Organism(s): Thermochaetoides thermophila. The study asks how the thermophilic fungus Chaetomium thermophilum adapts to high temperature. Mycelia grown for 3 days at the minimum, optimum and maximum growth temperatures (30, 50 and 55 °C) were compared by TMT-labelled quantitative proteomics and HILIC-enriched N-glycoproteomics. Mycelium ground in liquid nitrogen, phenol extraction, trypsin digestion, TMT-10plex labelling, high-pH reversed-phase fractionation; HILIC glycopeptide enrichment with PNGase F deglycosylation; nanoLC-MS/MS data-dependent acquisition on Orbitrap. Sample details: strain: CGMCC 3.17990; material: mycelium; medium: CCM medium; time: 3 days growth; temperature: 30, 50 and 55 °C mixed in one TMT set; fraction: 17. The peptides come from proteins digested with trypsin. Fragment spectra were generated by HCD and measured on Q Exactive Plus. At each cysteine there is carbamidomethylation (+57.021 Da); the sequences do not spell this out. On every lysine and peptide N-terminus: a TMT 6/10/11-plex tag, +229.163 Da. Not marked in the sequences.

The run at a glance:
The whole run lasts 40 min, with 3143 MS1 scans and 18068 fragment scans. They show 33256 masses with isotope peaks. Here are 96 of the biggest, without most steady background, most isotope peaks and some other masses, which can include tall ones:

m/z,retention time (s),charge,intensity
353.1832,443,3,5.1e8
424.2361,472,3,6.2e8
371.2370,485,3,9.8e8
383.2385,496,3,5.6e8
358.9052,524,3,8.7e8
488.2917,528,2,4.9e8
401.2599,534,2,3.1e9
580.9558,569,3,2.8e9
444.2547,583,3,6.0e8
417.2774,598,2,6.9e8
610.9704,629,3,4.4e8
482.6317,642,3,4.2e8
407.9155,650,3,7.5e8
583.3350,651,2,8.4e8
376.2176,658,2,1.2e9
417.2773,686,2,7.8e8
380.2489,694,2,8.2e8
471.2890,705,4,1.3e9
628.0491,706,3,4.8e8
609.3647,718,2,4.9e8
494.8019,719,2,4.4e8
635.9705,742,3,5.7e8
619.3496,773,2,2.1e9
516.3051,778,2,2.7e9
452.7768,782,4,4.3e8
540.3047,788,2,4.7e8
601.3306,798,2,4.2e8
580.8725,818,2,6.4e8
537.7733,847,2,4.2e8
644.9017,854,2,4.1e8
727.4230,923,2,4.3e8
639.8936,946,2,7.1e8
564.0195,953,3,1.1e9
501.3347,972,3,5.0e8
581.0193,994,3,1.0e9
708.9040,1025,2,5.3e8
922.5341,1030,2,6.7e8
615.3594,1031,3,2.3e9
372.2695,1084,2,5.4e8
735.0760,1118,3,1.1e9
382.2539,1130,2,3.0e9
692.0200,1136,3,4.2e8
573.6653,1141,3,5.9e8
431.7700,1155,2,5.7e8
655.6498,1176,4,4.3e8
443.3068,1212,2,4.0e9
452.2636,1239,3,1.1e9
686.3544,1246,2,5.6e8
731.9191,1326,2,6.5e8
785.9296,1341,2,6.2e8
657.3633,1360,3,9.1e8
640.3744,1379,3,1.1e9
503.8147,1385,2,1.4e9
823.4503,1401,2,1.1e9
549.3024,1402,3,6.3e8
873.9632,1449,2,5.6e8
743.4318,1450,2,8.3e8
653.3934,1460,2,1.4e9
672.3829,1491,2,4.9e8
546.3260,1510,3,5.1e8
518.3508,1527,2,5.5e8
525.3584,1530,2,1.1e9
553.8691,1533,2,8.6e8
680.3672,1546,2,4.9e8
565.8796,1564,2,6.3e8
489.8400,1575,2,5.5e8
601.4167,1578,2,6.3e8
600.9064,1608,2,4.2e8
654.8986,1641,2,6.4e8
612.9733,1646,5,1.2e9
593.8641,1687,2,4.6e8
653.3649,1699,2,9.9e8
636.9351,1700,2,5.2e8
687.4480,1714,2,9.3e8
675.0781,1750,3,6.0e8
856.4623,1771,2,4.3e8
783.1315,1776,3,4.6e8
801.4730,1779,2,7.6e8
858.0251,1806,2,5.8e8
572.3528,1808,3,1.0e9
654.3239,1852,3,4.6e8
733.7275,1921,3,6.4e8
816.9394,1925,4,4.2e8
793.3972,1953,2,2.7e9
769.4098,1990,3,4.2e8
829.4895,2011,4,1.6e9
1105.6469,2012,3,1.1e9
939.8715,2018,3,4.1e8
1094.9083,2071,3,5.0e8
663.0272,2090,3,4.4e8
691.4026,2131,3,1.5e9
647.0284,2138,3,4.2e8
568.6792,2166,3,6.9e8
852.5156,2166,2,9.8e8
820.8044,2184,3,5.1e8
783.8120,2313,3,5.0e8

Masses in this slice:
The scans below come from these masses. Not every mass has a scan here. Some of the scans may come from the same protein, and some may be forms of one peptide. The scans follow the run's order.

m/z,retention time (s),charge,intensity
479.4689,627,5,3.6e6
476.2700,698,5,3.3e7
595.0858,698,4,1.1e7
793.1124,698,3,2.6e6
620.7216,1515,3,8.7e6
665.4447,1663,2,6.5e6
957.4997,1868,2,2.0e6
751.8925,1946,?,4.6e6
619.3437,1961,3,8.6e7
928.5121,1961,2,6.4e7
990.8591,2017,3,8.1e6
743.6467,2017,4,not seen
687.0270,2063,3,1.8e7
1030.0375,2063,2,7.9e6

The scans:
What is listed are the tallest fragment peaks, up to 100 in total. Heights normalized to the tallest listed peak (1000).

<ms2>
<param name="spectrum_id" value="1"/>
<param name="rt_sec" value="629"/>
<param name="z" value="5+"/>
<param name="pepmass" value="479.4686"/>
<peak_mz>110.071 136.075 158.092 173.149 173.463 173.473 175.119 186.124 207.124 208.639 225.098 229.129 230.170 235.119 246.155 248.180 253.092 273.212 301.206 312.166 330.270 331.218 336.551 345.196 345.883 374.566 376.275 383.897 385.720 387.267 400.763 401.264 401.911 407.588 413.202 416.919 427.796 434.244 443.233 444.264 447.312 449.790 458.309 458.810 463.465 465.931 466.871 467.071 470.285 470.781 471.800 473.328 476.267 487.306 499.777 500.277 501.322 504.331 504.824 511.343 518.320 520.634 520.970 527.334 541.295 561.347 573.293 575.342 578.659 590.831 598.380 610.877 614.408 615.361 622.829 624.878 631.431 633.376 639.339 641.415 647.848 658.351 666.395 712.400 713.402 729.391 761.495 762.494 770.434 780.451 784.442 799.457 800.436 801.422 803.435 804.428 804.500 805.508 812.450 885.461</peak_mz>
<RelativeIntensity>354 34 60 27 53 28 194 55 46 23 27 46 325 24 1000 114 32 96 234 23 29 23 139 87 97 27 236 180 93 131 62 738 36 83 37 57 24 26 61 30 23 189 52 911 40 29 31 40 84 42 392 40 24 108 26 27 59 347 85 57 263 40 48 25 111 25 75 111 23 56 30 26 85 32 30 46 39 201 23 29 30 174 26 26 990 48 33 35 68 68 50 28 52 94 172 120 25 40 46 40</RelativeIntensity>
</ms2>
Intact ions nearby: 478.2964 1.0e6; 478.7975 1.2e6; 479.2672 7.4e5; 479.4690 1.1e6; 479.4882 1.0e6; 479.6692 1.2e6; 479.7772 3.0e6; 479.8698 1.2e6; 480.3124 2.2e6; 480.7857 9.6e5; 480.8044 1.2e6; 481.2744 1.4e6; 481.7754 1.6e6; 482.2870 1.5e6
Assigned peaks: 376.275 = y1 +K | 504.331 = y2 +Q | 633.376 = y3 +E | 770.434 = y4 +H | 385.720 = y4^2 | 885.461 = y5 +D | 443.233 = y5^2 | 499.777 = y6^2 +I | 573.293 = y7^2 +M(ox) | 622.829 = y8^2 +V | 345.196 = b1 +D | 444.264 = b2 +V | 401.264 = b3^2 +K | 449.790 = b4^2 +P | 518.320 = b5^2 +H | 345.883 = b5^3 | 575.342 = b6^2 +N | 383.897 = b6^3 | 624.878 = b7^2 +V | 416.919 = b7^3 | 465.931 = b8^3 +M(ox) | 812.450 = b10^2 +ID | 487.306 = y2-17 | 615.361 = y3-18 | 541.295 = y7-64^2 | 590.831 = y8-64^2 | 803.435 = b10-18^2 | 110.071 = Imm-H | 230.170 = tag ion | 500.277 = y6^2 13C
Sequence: DVKPHNVM(ox)IDHEQK
Assignment confidence: 99%
Other possibilities: none found
Source protein: Casein kinase II subunit alpha (CTHT_0060510, G0SF20, Chaetomium thermophilum)
Probably co-isolated: APLSDAR [z=2] - 175.119 = y1 | 246.155 = y2 | 511.343 = b3 | 658.351 = y6 | 713.402 = b5 | 784.442 = b6

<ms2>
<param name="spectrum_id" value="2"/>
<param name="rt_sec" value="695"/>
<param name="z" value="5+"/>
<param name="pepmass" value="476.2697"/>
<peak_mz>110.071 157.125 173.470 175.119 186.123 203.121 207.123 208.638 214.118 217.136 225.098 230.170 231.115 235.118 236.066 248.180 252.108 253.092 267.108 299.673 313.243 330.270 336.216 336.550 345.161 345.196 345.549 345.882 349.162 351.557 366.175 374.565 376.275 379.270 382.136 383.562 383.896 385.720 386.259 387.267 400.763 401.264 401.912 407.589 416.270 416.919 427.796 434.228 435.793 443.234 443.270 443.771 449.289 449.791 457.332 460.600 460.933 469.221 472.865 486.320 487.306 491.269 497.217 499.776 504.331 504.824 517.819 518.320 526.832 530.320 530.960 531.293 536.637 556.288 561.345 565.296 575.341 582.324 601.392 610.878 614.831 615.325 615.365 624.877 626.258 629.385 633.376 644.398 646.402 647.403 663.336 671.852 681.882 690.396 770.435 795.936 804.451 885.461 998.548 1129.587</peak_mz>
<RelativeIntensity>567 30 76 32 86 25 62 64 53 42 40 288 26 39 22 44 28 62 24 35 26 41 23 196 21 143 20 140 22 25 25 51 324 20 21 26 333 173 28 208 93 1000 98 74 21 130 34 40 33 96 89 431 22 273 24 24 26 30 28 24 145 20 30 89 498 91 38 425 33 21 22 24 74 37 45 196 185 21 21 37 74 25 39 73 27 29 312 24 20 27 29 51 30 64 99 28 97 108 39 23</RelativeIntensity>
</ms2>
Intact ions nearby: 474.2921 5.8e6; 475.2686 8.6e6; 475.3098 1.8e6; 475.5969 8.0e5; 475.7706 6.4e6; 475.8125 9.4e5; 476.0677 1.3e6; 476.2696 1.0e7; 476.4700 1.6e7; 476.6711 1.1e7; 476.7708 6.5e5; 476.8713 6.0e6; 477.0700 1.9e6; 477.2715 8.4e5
Relative to scan 1, this peptide measures about 15.99 Da lighter. Recurring here: that scan's y1, y2, y3, y4, y4^2, y5, y5^2 and y6^2. Shifted by that mass, divided by the ion's charge: scan 1's b8^3 to 460.600, b10^2 to 804.451, y7^2 to 565.296, y8^2 to 614.831.
Assigned peaks: 376.275 = y1 +K | 504.331 = y2 +Q | 633.376 = y3 +E | 770.435 = y4 +H | 385.720 = y4^2 | 885.461 = y5 +D | 443.234 = y5^2 | 998.548 = y6 +I | 499.776 = y6^2 | 1129.587 = y7 +M | 565.296 = y7^2 | 614.831 = y8^2 +V | 671.852 = y9^2 +N | 345.196 = b1 +D | 401.264 = b3^2 +VK | 449.791 = b4^2 +P | 518.320 = b5^2 +H | 345.882 = b5^3 | 575.341 = b6^2 +N | 383.896 = b6^3 | 624.877 = b7^2 +V | 416.919 = b7^3 | 690.396 = b8^2 +M | 460.600 = b8^3 | 804.451 = b10^2 +ID | 536.637 = b10^3 | 582.324 = b11^3 +H | 486.320 = y2-18 | 487.306 = y2-17 | 615.365 = y3-18 | 434.228 = y5-18^2 | 556.288 = y7-18^2 | 663.336 = y9-17^2 | 681.882 = b8-17^2 | 795.936 = b10-17^2 | 416.270 = a2 | 472.865 = precursor-17^5 | 186.123 = int. NV-28 | 203.121 = int. VM-28 | 207.123 = int. PH-28 | 214.118 = int. NV | 225.098 = int. DH-28 | 231.115 = int. VM | 235.118 = int. PH | 252.108 = int. HN | 253.092 = int. DH | 267.108 = int. HE | 345.161 = int. NVM | 349.162 = int. PHN | 366.175 = int. IDH | 382.136 = int. DHE | 457.332 = int. VK | 497.217 = int. MIDH | 110.071 = Imm-H | 230.170 = tag ion | 460.933 = b8^3 13C
Sequence: DVKPHNVMIDHEQK
Assignment confidence: 99%
Other possibilities: none found
Source protein: Casein kinase II subunit alpha (CTHT_0060510, G0SF20, Chaetomium thermophilum)

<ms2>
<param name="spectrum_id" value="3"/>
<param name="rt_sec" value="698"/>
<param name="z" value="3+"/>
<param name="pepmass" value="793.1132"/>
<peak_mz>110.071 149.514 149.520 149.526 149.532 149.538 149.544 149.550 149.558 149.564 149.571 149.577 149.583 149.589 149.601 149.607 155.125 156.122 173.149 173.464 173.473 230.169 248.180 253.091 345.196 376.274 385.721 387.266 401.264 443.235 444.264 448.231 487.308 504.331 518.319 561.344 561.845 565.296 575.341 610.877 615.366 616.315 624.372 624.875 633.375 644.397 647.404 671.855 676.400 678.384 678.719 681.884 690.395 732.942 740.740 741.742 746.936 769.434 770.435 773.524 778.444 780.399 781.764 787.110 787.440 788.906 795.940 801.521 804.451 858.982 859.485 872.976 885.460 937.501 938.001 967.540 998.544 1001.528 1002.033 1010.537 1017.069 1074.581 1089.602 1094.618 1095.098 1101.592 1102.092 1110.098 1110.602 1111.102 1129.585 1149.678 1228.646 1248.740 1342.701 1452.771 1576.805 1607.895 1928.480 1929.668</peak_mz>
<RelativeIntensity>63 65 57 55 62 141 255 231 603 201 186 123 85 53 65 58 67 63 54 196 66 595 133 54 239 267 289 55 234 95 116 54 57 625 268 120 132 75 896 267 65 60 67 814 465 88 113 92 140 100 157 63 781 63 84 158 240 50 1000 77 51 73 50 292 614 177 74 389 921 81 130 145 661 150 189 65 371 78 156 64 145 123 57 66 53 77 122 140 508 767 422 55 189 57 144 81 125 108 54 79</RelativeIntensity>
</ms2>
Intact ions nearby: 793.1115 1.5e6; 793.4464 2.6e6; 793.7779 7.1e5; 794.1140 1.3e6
Same neutral mass as scan 2, in a different charge state and at about the same time. The peaks in common include that scan's y4, y4^2, y5, y5^2, y6, y7, y7^2 and y9^2.
Assigned peaks: 376.274 = y1 +K | 504.331 = y2 +Q | 633.375 = y3 +E | 770.435 = y4 +H | 385.721 = y4^2 | 885.460 = y5 +D | 443.235 = y5^2 | 998.544 = y6 +I | 1129.585 = y7 +M | 565.296 = y7^2 | 1228.646 = y8 +V | 1342.701 = y9 +N | 671.855 = y9^2 | 1576.805 = y11 +PH | 788.906 = y11^2 | 967.540 = y12^2 +K | 1017.069 = y13^2 +V | 678.384 = y13^3 | 345.196 = b1 +D | 444.264 = b2 +V | 801.521 = b3 +K | 401.264 = b3^2 | 518.319 = b5^2 +PH | 1149.678 = b6 +N | 575.341 = b6^2 | 1248.740 = b7 +V | 624.875 = b7^2 | 690.395 = b8^2 +M | 746.936 = b9^2 +I | 1607.895 = b10 +D | 804.451 = b10^2 | 872.976 = b11^2 +H | 937.501 = b12^2 +E | 1001.528 = b13^2 +Q | 487.308 = y2-17 | 615.366 = y3-18 | 780.399 = y11-17^2 | 681.884 = b8-17^2 | 795.940 = b10-17^2 | 773.524 = a3 | 787.110 = precursor-18^3 | 787.440 = precursor-17^3 | 253.091 = int. DH | 448.231 = int. PHNV | 110.071 = Imm-H | 230.169 = tag ion | 678.719 = y13^3 13C | 938.001 = b12^2 13C | 1002.033 = b13^2 13C
Sequence: DVKPHNVMIDHEQK
Assignment confidence: 99%
Other possibilities: none found
Source protein: Casein kinase II subunit alpha (CTHT_0060510, G0SF20, Chaetomium thermophilum)

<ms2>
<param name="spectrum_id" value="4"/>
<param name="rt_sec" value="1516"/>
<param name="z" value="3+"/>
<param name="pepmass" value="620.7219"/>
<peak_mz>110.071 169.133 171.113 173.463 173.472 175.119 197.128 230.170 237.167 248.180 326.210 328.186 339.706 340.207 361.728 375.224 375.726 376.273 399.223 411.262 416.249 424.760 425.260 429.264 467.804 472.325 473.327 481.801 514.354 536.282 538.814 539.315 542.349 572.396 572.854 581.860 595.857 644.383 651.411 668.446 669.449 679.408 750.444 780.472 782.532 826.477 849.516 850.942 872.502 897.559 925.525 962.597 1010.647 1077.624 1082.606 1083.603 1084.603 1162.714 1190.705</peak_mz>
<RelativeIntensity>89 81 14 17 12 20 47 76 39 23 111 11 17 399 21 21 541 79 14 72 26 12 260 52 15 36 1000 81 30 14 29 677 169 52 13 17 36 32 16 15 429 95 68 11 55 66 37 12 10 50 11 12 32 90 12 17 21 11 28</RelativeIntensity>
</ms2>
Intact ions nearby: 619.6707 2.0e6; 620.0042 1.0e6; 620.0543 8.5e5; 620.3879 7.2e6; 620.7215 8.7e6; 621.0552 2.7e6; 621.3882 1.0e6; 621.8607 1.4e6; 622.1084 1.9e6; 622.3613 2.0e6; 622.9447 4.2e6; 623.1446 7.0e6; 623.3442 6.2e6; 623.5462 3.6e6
Assigned peaks: 376.273 = y1 +K | 473.327 = y2 +P | 237.167 = y2^2 | 572.396 = y3 +V | 669.449 = y4 +P | 782.532 = y5 +L | 897.559 = y6 +D | 1010.647 = y7 +L | 429.264 = b2 +AQ | 542.349 = b3 +I | 679.408 = b4 +H | 340.207 = b4^2 | 750.444 = b5 +A | 375.726 = b5^2 | 849.516 = b6 +V | 425.260 = b6^2 | 962.597 = b7 +L | 481.801 = b7^2 | 1077.624 = b8 +D | 539.315 = b8^2 | 1190.705 = b9 +L | 595.857 = b9^2 | 644.383 = b10^2 +P | 514.354 = a3 | 651.411 = a4 | 1162.714 = a9 | 169.133 = int. PV-28 | 171.113 = int. AV | 197.128 = int. PV | 328.186 = int. VLD | 399.223 = int. AVLD | 110.071 = Imm-H | 230.170 = tag ion
Sequence: AQIHAVLDLPVPK isolated at M+1
Assignment confidence: 99%
Other possibilities: none found
Source protein: Phosphoribosylaminoimidazole carboxylase (CTHT_0054820, G0SBU5, Chaetomium thermophilum)

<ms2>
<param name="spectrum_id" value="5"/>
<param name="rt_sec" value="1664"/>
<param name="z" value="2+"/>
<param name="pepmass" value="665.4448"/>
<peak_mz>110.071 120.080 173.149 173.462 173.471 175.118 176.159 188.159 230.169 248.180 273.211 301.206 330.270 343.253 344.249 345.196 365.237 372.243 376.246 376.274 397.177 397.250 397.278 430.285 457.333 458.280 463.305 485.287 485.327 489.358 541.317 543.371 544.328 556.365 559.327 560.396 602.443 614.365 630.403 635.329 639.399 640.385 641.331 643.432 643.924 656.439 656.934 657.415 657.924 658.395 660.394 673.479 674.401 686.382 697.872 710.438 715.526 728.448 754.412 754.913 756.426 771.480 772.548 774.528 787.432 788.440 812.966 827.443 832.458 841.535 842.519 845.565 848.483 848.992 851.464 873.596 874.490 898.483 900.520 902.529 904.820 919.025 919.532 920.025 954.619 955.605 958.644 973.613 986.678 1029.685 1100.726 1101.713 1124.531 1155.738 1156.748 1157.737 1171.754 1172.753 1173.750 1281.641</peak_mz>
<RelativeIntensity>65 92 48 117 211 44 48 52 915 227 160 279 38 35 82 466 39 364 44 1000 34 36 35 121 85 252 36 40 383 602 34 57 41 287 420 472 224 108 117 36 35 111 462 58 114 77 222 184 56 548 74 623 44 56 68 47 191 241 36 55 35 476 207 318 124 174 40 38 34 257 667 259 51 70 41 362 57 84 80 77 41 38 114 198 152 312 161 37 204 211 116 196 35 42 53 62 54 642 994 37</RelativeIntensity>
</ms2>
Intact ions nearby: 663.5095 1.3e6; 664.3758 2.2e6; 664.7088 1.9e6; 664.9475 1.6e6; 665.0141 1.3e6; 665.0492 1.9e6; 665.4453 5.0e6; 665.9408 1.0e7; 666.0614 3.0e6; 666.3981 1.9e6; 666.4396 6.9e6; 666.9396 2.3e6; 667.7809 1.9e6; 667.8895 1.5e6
Assigned peaks: 376.274 = y1 +K | 489.358 = y2 +L | 602.443 = y3 +L | 673.479 = y4 +A | 774.528 = y5 +T | 845.565 = y6 +A | 958.644 = y7 +L | 1029.685 = y8 +A | 301.206 = b1 +A | 372.243 = b2 +A | 485.327 = b3 +L | 556.365 = b4 +A | 657.415 = b5 +T | 728.448 = b6 +A | 841.535 = b7 +L | 954.619 = b8 +L | 639.399 = b5-18 | 710.438 = b6-18 | 273.211 = a1 | 344.249 = a2 | 457.333 = a3 | 656.439 = precursor-18^2 | 656.934 = precursor-17^2 | 230.169 = tag ion
Sequence: AALATALLK
Assignment confidence: 99%
Other possibilities: none found
Source protein: Putative transporter protein (CTHT_0038510, G0S8L5, Chaetomium thermophilum)

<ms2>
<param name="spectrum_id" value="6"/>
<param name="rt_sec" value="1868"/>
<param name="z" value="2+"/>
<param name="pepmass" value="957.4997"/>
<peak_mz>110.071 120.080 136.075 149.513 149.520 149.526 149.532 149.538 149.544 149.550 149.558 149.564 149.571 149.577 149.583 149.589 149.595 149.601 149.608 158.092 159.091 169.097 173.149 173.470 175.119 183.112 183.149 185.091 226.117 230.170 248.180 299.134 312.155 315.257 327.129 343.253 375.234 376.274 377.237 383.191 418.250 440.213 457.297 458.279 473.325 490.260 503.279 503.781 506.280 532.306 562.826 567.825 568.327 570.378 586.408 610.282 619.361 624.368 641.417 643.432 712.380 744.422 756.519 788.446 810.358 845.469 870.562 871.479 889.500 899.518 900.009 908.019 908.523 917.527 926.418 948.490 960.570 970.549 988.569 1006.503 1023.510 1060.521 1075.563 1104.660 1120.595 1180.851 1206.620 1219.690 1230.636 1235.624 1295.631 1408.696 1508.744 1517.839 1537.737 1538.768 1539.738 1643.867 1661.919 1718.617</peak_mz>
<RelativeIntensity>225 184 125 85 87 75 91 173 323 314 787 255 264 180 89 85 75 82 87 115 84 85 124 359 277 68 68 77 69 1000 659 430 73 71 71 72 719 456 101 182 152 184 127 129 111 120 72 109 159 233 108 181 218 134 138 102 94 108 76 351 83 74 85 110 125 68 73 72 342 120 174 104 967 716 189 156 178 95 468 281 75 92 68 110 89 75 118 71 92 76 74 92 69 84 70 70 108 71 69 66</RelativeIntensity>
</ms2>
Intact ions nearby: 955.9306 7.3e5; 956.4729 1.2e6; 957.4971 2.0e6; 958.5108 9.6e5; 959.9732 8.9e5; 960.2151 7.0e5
Assigned peaks: 175.119 = y1 +R | 375.234 = y3 +SL | 490.260 = y4 +N(deam) | 1023.510 = y9 | 1295.631 = y12 +SNA | 1408.696 = y13 +L | 1537.737 = y14 +E | 377.237 = b1 +F | 506.280 = b2 +E | 619.361 = b3 +L | 1006.503 = b7 | 1206.620 = b9 +LS | 1539.738 = b12 +FAN(deam) | 158.092 = y1-17 | 948.490 = precursor-18^2 | 120.080 = Imm-F | 230.170 = tag ion
Sequence: FELSNADLSFAN(deam)SLR
Assignment confidence: 60%
Other possibilities: none found
Source protein: DNA-directed RNA polymerase II subunit RPB3 (CTHT_0016050, G0S256, Chaetomium thermophilum), if the peptide is right

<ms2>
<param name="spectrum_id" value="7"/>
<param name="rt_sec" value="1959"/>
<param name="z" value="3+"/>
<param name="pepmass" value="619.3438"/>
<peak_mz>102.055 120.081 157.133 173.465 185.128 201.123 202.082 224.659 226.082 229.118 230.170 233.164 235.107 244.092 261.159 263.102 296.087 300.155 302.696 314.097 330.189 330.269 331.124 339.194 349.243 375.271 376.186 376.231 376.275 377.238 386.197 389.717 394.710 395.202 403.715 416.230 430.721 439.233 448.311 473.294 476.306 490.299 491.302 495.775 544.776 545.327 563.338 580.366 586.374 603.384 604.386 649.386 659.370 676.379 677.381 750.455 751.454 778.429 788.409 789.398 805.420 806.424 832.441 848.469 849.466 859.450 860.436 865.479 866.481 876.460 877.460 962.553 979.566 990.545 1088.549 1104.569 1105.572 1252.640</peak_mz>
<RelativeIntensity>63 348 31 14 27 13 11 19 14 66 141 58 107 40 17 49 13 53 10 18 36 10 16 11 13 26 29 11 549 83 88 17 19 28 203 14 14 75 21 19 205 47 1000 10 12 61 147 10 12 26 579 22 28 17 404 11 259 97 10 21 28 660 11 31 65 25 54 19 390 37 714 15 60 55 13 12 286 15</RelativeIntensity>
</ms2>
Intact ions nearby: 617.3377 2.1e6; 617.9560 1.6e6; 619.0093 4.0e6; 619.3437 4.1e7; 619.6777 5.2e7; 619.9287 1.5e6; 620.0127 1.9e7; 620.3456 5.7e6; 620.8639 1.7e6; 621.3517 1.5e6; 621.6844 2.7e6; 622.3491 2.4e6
Assigned peaks: 376.275 = y1 +K | 491.302 = y2 +D | 604.386 = y3 +L | 302.696 = y3^2 | 751.454 = y4 +F | 376.231 = y4^2 | 866.481 = y5 +D | 979.566 = y6 +I | 377.238 = b1 +F | 476.306 = b2 +V | 563.338 = b3 +S | 677.381 = b4 +N | 806.424 = b5 +E | 877.460 = b6 +A | 990.545 = b7 +I | 1105.572 = b8 +D | 1252.640 = b9 +F | 473.294 = y2-18 | 586.374 = y3-18 | 848.469 = y5-18 | 545.327 = b3-18 | 659.370 = b4-18 | 788.409 = b5-18 | 789.398 = b5-17 | 859.450 = b6-18 | 860.436 = b6-17 | 1088.549 = b8-17 | 349.243 = a1 | 448.311 = a2 | 649.386 = a4 | 778.429 = a5 | 849.466 = a6 | 962.553 = a7 | 157.133 = int. AI-28 | 185.128 = int. AI | 201.123 = int. ID-28 | 202.082 = int. SN | 226.082 = int. NE-18 | 229.118 = int. ID | 233.164 = int. FL-28 | 235.107 = int. DF-28 | 244.092 = int. NE | 261.159 = int. FL | 263.102 = int. DF | 300.155 = int. AID | 331.124 = int. SNE | 376.186 = int. IDF | 102.055 = Imm-E | 120.081 = Imm-F | 230.170 = tag ion
Sequence: FVSNEAIDFLDK
Assignment confidence: 99%
Other possibilities: none found
Source protein: Casein kinase II subunit alpha (CTHT_0060510, G0SF20, Chaetomium thermophilum)

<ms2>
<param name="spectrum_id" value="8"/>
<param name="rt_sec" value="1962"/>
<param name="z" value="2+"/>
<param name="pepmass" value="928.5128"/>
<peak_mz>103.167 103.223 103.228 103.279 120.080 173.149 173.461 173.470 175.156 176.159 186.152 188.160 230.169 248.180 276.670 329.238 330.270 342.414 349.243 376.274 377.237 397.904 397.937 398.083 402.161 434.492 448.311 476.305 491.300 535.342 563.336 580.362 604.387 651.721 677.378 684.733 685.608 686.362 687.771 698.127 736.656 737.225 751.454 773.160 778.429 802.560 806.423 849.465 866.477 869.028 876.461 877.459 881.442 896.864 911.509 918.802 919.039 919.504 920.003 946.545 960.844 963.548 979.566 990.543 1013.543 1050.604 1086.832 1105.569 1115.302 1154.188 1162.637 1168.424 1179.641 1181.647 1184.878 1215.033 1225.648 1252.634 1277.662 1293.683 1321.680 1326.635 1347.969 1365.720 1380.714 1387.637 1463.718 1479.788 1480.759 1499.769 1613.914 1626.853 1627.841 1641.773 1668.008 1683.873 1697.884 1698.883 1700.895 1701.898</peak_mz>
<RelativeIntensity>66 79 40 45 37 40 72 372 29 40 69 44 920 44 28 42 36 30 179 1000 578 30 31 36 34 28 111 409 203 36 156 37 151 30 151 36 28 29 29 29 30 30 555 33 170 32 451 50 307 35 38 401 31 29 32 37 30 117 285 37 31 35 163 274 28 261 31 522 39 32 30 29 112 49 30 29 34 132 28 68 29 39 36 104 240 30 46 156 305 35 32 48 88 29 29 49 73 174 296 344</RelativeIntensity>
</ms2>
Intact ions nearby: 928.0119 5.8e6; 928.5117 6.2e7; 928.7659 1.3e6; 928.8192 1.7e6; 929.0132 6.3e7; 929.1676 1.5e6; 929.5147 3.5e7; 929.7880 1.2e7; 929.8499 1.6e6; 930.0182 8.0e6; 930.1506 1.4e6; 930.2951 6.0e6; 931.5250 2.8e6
The same neutral mass as scan 7, at another charge and at about the same time. Recurring here: scan 7's b8, b9, y1, y2, y3, y4, y5 and y6.
Assigned peaks: 376.274 = y1 +K | 491.300 = y2 +D | 604.387 = y3 +L | 751.454 = y4 +F | 866.477 = y5 +D | 979.566 = y6 +I | 1050.604 = y7 +A | 1179.641 = y8 +E | 1293.683 = y9 +N | 1380.714 = y10 +S | 1479.788 = y11 +V | 377.237 = b1 +F | 476.305 = b2 +V | 563.336 = b3 +S | 677.378 = b4 +N | 806.423 = b5 +E | 877.459 = b6 +A | 990.543 = b7 +I | 1105.569 = b8 +D | 1252.634 = b9 +F | 1365.720 = b10 +L | 1480.759 = b11 +D | 1463.718 = b11-17 | 349.243 = a1 | 448.311 = a2 | 535.342 = a3 | 778.429 = a5 | 849.465 = a6 | 919.504 = precursor-18^2 | 920.003 = precursor-17^2 | 402.161 = int. SNEA | 120.080 = Imm-F | 230.169 = tag ion
Sequence: FVSNEAIDFLDK
Assignment confidence: 99%
Other possibilities: none found
Source protein: Casein kinase II subunit alpha (CTHT_0060510, G0SF20, Chaetomium thermophilum)

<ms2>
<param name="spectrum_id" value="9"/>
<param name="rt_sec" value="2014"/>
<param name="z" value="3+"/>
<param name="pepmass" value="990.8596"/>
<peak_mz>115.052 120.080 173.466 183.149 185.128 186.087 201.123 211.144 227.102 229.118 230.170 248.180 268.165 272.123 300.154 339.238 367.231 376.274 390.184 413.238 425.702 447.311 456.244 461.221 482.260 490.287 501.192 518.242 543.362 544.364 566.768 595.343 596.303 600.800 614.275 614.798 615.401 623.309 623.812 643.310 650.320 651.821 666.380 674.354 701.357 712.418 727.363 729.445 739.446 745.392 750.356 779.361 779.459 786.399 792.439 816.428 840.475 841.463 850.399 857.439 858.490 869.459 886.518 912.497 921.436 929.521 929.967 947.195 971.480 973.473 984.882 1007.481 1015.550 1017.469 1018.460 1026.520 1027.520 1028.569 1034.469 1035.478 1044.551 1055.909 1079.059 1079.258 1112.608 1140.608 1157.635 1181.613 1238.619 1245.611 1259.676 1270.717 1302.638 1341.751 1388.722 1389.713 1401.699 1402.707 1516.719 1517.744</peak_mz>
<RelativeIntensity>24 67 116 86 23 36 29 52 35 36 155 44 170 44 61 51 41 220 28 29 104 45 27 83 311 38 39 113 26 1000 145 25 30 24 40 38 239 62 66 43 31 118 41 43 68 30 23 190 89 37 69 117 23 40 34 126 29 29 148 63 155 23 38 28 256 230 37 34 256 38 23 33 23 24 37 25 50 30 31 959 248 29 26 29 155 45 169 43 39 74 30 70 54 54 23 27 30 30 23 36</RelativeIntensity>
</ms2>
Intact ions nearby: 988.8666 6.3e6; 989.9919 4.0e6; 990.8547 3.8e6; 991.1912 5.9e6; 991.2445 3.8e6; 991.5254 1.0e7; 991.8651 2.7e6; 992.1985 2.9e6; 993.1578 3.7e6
Assigned peaks: 376.274 = y1 +K | 447.311 = y2 +A | 544.364 = y3 +P | 615.401 = y4 +A | 729.445 = y5 +N | 858.490 = y6 +E | 929.521 = y7 +A | 1044.551 = y8 +D | 1157.635 = y9 +L | 1270.717 = y10 +I | 1341.751 = y11 +A | 490.287 = b2 +M(ox)L | 650.320 = b3 +C | 779.361 = b4 +E | 850.399 = b5 +A | 921.436 = b6 +A | 1035.478 = b7 +N | 1245.611 = b9 +PL | 1302.638 = b10 +G | 1401.699 = b11 +V | 1516.719 = b12 +D | 712.418 = y5-17 | 840.475 = y6-18 | 841.463 = y6-17 | 912.497 = y7-17 | 1027.520 = y8-17 | 1140.608 = y9-17 | 786.399 = b5-64 | 857.439 = b6-64 | 971.480 = b7-64 | 1017.469 = b7-18 | 1018.460 = b7-17 | 1181.613 = b9-64 | 1007.481 = a7 | 183.149 = int. PL-28 | 185.128 = int. IA | 186.087 = int. AN | 201.123 = int. DI-28 | 211.144 = int. PL | 229.118 = int. DI | 268.165 = int. PLG | 272.123 = int. EAA | 300.154 = int. DIA | 367.231 = int. PLGV | 413.238 = int. DIAI | 482.260 = int. PLGVD | 595.343 = int. PLGVDI | 230.170 = tag ion | 1402.707 = b11 13C
Sequence: M(ox)LCEAANPLGVDIAILDAENAPAK
Assignment confidence: 99%
Other possibilities: none found
Source protein: Phosphoribosylaminoimidazole carboxylase (CTHT_0054820, G0SBU5, Chaetomium thermophilum)

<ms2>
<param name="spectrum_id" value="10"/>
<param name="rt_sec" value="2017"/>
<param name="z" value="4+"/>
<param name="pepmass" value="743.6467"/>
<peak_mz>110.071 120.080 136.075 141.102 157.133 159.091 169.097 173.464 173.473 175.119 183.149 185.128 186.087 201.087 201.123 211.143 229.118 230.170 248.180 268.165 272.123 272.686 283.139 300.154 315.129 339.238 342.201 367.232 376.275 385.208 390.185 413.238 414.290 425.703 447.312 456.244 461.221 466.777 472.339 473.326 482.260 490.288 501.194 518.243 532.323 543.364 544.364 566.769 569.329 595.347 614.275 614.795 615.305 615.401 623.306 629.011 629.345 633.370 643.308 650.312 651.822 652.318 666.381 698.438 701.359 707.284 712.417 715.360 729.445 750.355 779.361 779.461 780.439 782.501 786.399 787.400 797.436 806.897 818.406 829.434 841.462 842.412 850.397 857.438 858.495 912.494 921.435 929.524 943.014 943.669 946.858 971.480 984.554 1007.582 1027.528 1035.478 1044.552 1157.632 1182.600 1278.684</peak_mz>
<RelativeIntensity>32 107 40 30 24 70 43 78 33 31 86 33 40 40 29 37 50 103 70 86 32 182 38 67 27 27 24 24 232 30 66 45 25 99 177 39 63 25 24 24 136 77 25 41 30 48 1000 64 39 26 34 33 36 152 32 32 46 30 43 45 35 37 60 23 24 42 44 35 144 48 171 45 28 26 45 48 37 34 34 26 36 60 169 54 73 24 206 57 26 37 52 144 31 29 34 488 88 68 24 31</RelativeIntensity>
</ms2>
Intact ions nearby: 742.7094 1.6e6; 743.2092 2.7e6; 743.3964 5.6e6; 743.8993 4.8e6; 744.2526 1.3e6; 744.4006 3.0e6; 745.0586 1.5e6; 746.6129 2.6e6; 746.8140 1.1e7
Assigned peaks: 376.275 = y1 +K | 447.312 = y2 +A | 544.364 = y3 +P | 272.686 = y3^2 | 615.401 = y4 +A | 729.445 = y5 +N | 929.524 = y7 +AE | 1044.552 = y8 +D | 1157.632 = y9 +L | 490.288 = b2 +M(ox)L | 779.361 = b4 +CE | 850.397 = b5 +A | 921.435 = b6 +A | 1035.478 = b7 +N | 712.417 = y5-17 | 841.462 = y6-17 | 912.494 = y7-17 | 1027.528 = y8-17 | 715.360 = b4-64 | 786.399 = b5-64 | 857.438 = b6-64 | 971.480 = b7-64 | 141.102 = int. AP-28 | 157.133 = int. IA-28 | 169.097 = int. AP | 183.149 = int. PL-28 | 185.128 = int. IA | 186.087 = int. AN | 201.087 = int. EA | 201.123 = int. DI-28 | 211.143 = int. PL | 229.118 = int. DI | 268.165 = int. PLG | 272.123 = int. EAA | 283.139 = int. ANP | 300.154 = int. DIA | 315.129 = int. AEN | 342.201 = int. ILD | 367.232 = int. PLGV | 385.208 = int. LGVD | 413.238 = int. DIAI | 482.260 = int. PLGVD | 595.347 = int. PLGVDI | 230.170 = tag ion | 787.400 = b5-64 13C
Sequence: M(ox)LCEAANPLGVDIAILDAENAPAK isolated at M+1
Assignment confidence: 99%
Other possibilities: none found
Source protein: Phosphoribosylaminoimidazole carboxylase (CTHT_0054820, G0SBU5, Chaetomium thermophilum)

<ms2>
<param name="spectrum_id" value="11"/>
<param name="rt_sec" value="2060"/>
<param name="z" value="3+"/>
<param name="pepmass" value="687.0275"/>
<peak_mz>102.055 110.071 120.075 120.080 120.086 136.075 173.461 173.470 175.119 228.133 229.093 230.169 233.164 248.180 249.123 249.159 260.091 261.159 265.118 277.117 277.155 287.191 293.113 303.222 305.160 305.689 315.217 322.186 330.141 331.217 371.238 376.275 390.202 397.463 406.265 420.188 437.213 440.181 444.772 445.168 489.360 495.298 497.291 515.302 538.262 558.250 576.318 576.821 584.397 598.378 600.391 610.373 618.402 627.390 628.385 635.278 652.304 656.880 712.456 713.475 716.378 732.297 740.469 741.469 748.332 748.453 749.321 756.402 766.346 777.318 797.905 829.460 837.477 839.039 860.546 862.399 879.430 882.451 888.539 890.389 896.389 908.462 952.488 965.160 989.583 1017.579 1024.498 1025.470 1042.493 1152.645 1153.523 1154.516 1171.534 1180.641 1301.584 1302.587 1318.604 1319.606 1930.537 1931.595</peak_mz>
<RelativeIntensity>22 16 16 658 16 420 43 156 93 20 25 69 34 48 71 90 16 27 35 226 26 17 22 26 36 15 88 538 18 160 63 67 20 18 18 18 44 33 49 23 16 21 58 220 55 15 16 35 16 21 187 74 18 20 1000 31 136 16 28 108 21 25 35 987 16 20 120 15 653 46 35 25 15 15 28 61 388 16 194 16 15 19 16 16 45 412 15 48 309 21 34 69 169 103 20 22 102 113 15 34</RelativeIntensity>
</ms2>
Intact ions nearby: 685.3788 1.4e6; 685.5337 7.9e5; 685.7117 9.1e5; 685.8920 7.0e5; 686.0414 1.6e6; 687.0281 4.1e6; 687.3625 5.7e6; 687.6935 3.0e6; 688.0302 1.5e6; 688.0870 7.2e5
Assigned peaks: 175.119 = y1 +R | 322.186 = y2 +F | 437.213 = y3 +D | 538.262 = y4 +T | 652.304 = y5 +N | 766.346 = y6 +N | 879.430 = y7 +I | 1042.493 = y8 +Y | 1171.534 = y9 +E | 1318.604 = y10 +F | 331.217 = b1 +T | 515.302 = b3 +PS | 628.385 = b4 +L | 741.469 = b5 +I | 888.539 = b6 +F | 1017.579 = b7 +E | 1180.641 = b8 +Y | 305.160 = y2-17 | 420.188 = y3-17 | 635.278 = y5-17 | 748.332 = y6-18 | 749.321 = y6-17 | 862.399 = y7-17 | 1025.470 = y8-17 | 1153.523 = y9-18 | 1154.516 = y9-17 | 1301.584 = y10-17 | 497.291 = b3-18 | 610.373 = b4-18 | 303.222 = a1 | 600.391 = a4 | 713.475 = a5 | 860.546 = a6 | 989.583 = a7 | 1152.645 = a8 | 228.133 = int. IN | 229.093 = int. NN | 233.164 = int. IF-28 | 249.123 = int. FE-28 | 249.159 = int. YI-28 | 261.159 = int. IF | 265.118 = int. EY-28 | 277.117 = int. FE | 277.155 = int. YI | 293.113 = int. EY | 330.141 = int. NNT | 390.202 = int. IFE | 440.181 = int. FEY | 445.168 = int. NNTD | 102.055 = Imm-E | 120.080 = Imm-F | 136.075 = Imm-Y | 230.169 = tag ion | 1302.587 = y10-17 13C | 1319.606 = y10 13C
Sequence: TPSLIFEYINNTDFR
Assignment confidence: 99%
Other possibilities: none found
Source protein: Casein kinase II subunit alpha (CTHT_0060510, G0SF20, Chaetomium thermophilum)

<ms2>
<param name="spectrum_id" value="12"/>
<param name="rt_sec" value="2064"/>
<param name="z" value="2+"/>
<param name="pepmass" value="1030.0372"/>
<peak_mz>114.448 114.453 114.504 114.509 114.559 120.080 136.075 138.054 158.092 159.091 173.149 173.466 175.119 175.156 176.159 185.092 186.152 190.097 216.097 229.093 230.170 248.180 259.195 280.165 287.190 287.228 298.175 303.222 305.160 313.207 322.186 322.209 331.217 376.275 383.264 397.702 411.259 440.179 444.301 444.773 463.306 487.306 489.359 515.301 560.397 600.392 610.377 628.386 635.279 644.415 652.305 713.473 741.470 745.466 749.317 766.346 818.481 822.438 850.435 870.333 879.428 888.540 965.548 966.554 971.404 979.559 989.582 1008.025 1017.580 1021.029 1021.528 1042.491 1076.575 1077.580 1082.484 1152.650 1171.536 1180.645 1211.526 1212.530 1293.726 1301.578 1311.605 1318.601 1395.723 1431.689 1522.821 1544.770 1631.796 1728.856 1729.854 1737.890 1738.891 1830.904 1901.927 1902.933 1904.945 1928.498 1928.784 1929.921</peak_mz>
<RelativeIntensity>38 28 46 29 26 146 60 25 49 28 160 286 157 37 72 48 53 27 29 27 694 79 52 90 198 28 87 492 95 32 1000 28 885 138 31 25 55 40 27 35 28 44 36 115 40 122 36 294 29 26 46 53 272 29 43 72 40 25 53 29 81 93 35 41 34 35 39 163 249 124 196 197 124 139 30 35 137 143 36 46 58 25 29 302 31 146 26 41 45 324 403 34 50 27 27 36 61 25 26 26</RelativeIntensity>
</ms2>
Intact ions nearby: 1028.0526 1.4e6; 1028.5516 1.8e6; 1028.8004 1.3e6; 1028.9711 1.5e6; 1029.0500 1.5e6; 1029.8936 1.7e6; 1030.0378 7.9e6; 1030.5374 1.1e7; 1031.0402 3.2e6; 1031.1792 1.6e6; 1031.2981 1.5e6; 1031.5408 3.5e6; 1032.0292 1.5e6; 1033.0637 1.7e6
Same neutral mass as scan 11, in a different charge state and at about the same time. Recurring here: that scan's y1, y2, y5, y6, y7, y8, y9 and y10.
Assigned peaks: 175.119 = y1 +R | 322.186 = y2 +F | 652.305 = y5 +NTD | 766.346 = y6 +N | 879.428 = y7 +I | 1042.491 = y8 +Y | 1171.536 = y9 +E | 1318.601 = y10 +F | 1431.689 = y11 +I | 1544.770 = y12 +L | 1631.796 = y13 +S | 1728.856 = y14 +P | 331.217 = b1 +T | 515.301 = b3 +PS | 628.386 = b4 +L | 741.470 = b5 +I | 888.540 = b6 +F | 1017.580 = b7 +E | 1180.645 = b8 +Y | 1293.726 = b9 +I | 1737.890 = b13 | 158.092 = y1-17 | 305.160 = y2-17 | 635.279 = y5-17 | 749.317 = y6-17 | 1301.578 = y10-17 | 610.377 = b4-18 | 303.222 = a1 | 487.306 = a3 | 600.392 = a4 | 713.473 = a5 | 989.582 = a7 | 1152.650 = a8 | 1021.029 = precursor-18^2 | 1021.528 = precursor-17^2 | 185.092 = int. PS | 216.097 = int. NT | 229.093 = int. NN | 280.165 = int. PSL-18 | 298.175 = int. PSL | 411.259 = int. PSLI | 440.179 = int. FEY | 120.080 = Imm-F | 136.075 = Imm-Y | 230.170 = tag ion | 1729.854 = y14 13C | 1738.891 = b13 13C
Sequence: TPSLIFEYINNTDFR
Assignment confidence: 99%
Other possibilities: none found
Source protein: Casein kinase II subunit alpha (CTHT_0060510, G0SF20, Chaetomium thermophilum)

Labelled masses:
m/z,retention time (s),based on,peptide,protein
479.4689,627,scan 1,DVKPHNVM(ox)IDHEQK,Casein kinase II subunit alpha (G0SF20)
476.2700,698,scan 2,DVKPHNVMIDHEQK,Casein kinase II subunit alpha (G0SF20)
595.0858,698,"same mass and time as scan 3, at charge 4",DVKPHNVMIDHEQK,Casein kinase II subunit alpha (G0SF20)
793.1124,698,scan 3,DVKPHNVMIDHEQK,Casein kinase II subunit alpha (G0SF20)
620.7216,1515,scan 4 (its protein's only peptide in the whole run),AQIHAVLDLPVPK isolated at M+1,Phosphoribosylaminoimidazole carboxylase (G0SBU5) (rests on one peptide)
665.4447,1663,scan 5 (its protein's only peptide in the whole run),AALATALLK,Putative transporter protein (G0S8L5) (rests on one peptide)
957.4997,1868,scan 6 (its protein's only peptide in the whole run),FELSNADLSFAN(deam)SLR (uncertain),"DNA-directed RNA polymerase II subunit RPB3 (G0S256), if the peptide is right (rests on one peptide)"
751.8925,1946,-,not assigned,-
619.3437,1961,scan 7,FVSNEAIDFLDK,Casein kinase II subunit alpha (G0SF20)
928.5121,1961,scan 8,FVSNEAIDFLDK,Casein kinase II subunit alpha (G0SF20)
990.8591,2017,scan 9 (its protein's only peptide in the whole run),M(ox)LCEAANPLGVDIAILDAENAPAK,Phosphoribosylaminoimidazole carboxylase (G0SBU5) (rests on one peptide)
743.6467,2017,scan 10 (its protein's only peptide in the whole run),M(ox)LCEAANPLGVDIAILDAENAPAK isolated at M+1,Phosphoribosylaminoimidazole carboxylase (G0SBU5) (rests on one peptide)
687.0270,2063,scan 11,TPSLIFEYINNTDFR,Casein kinase II subunit alpha (G0SF20)
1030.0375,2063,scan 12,TPSLIFEYINNTDFR,Casein kinase II subunit alpha (G0SF20)

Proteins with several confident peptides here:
- Scans 1, 2, 3, 7, 8, 11 and 12: 3 peptides of Casein kinase II subunit alpha (CTHT_0060510, G0SF20, Chaetomium thermophilum). These scans cover residues 192-206, 240-253 and 382-393 of its 436 residues.
- Scans 4, 9 and 10: 2 peptides of Phosphoribosylaminoimidazole carboxylase (CTHT_0054820, G0SBU5, Chaetomium thermophilum). These scans cover residues 20-43 and 314-326 of its 614 residues.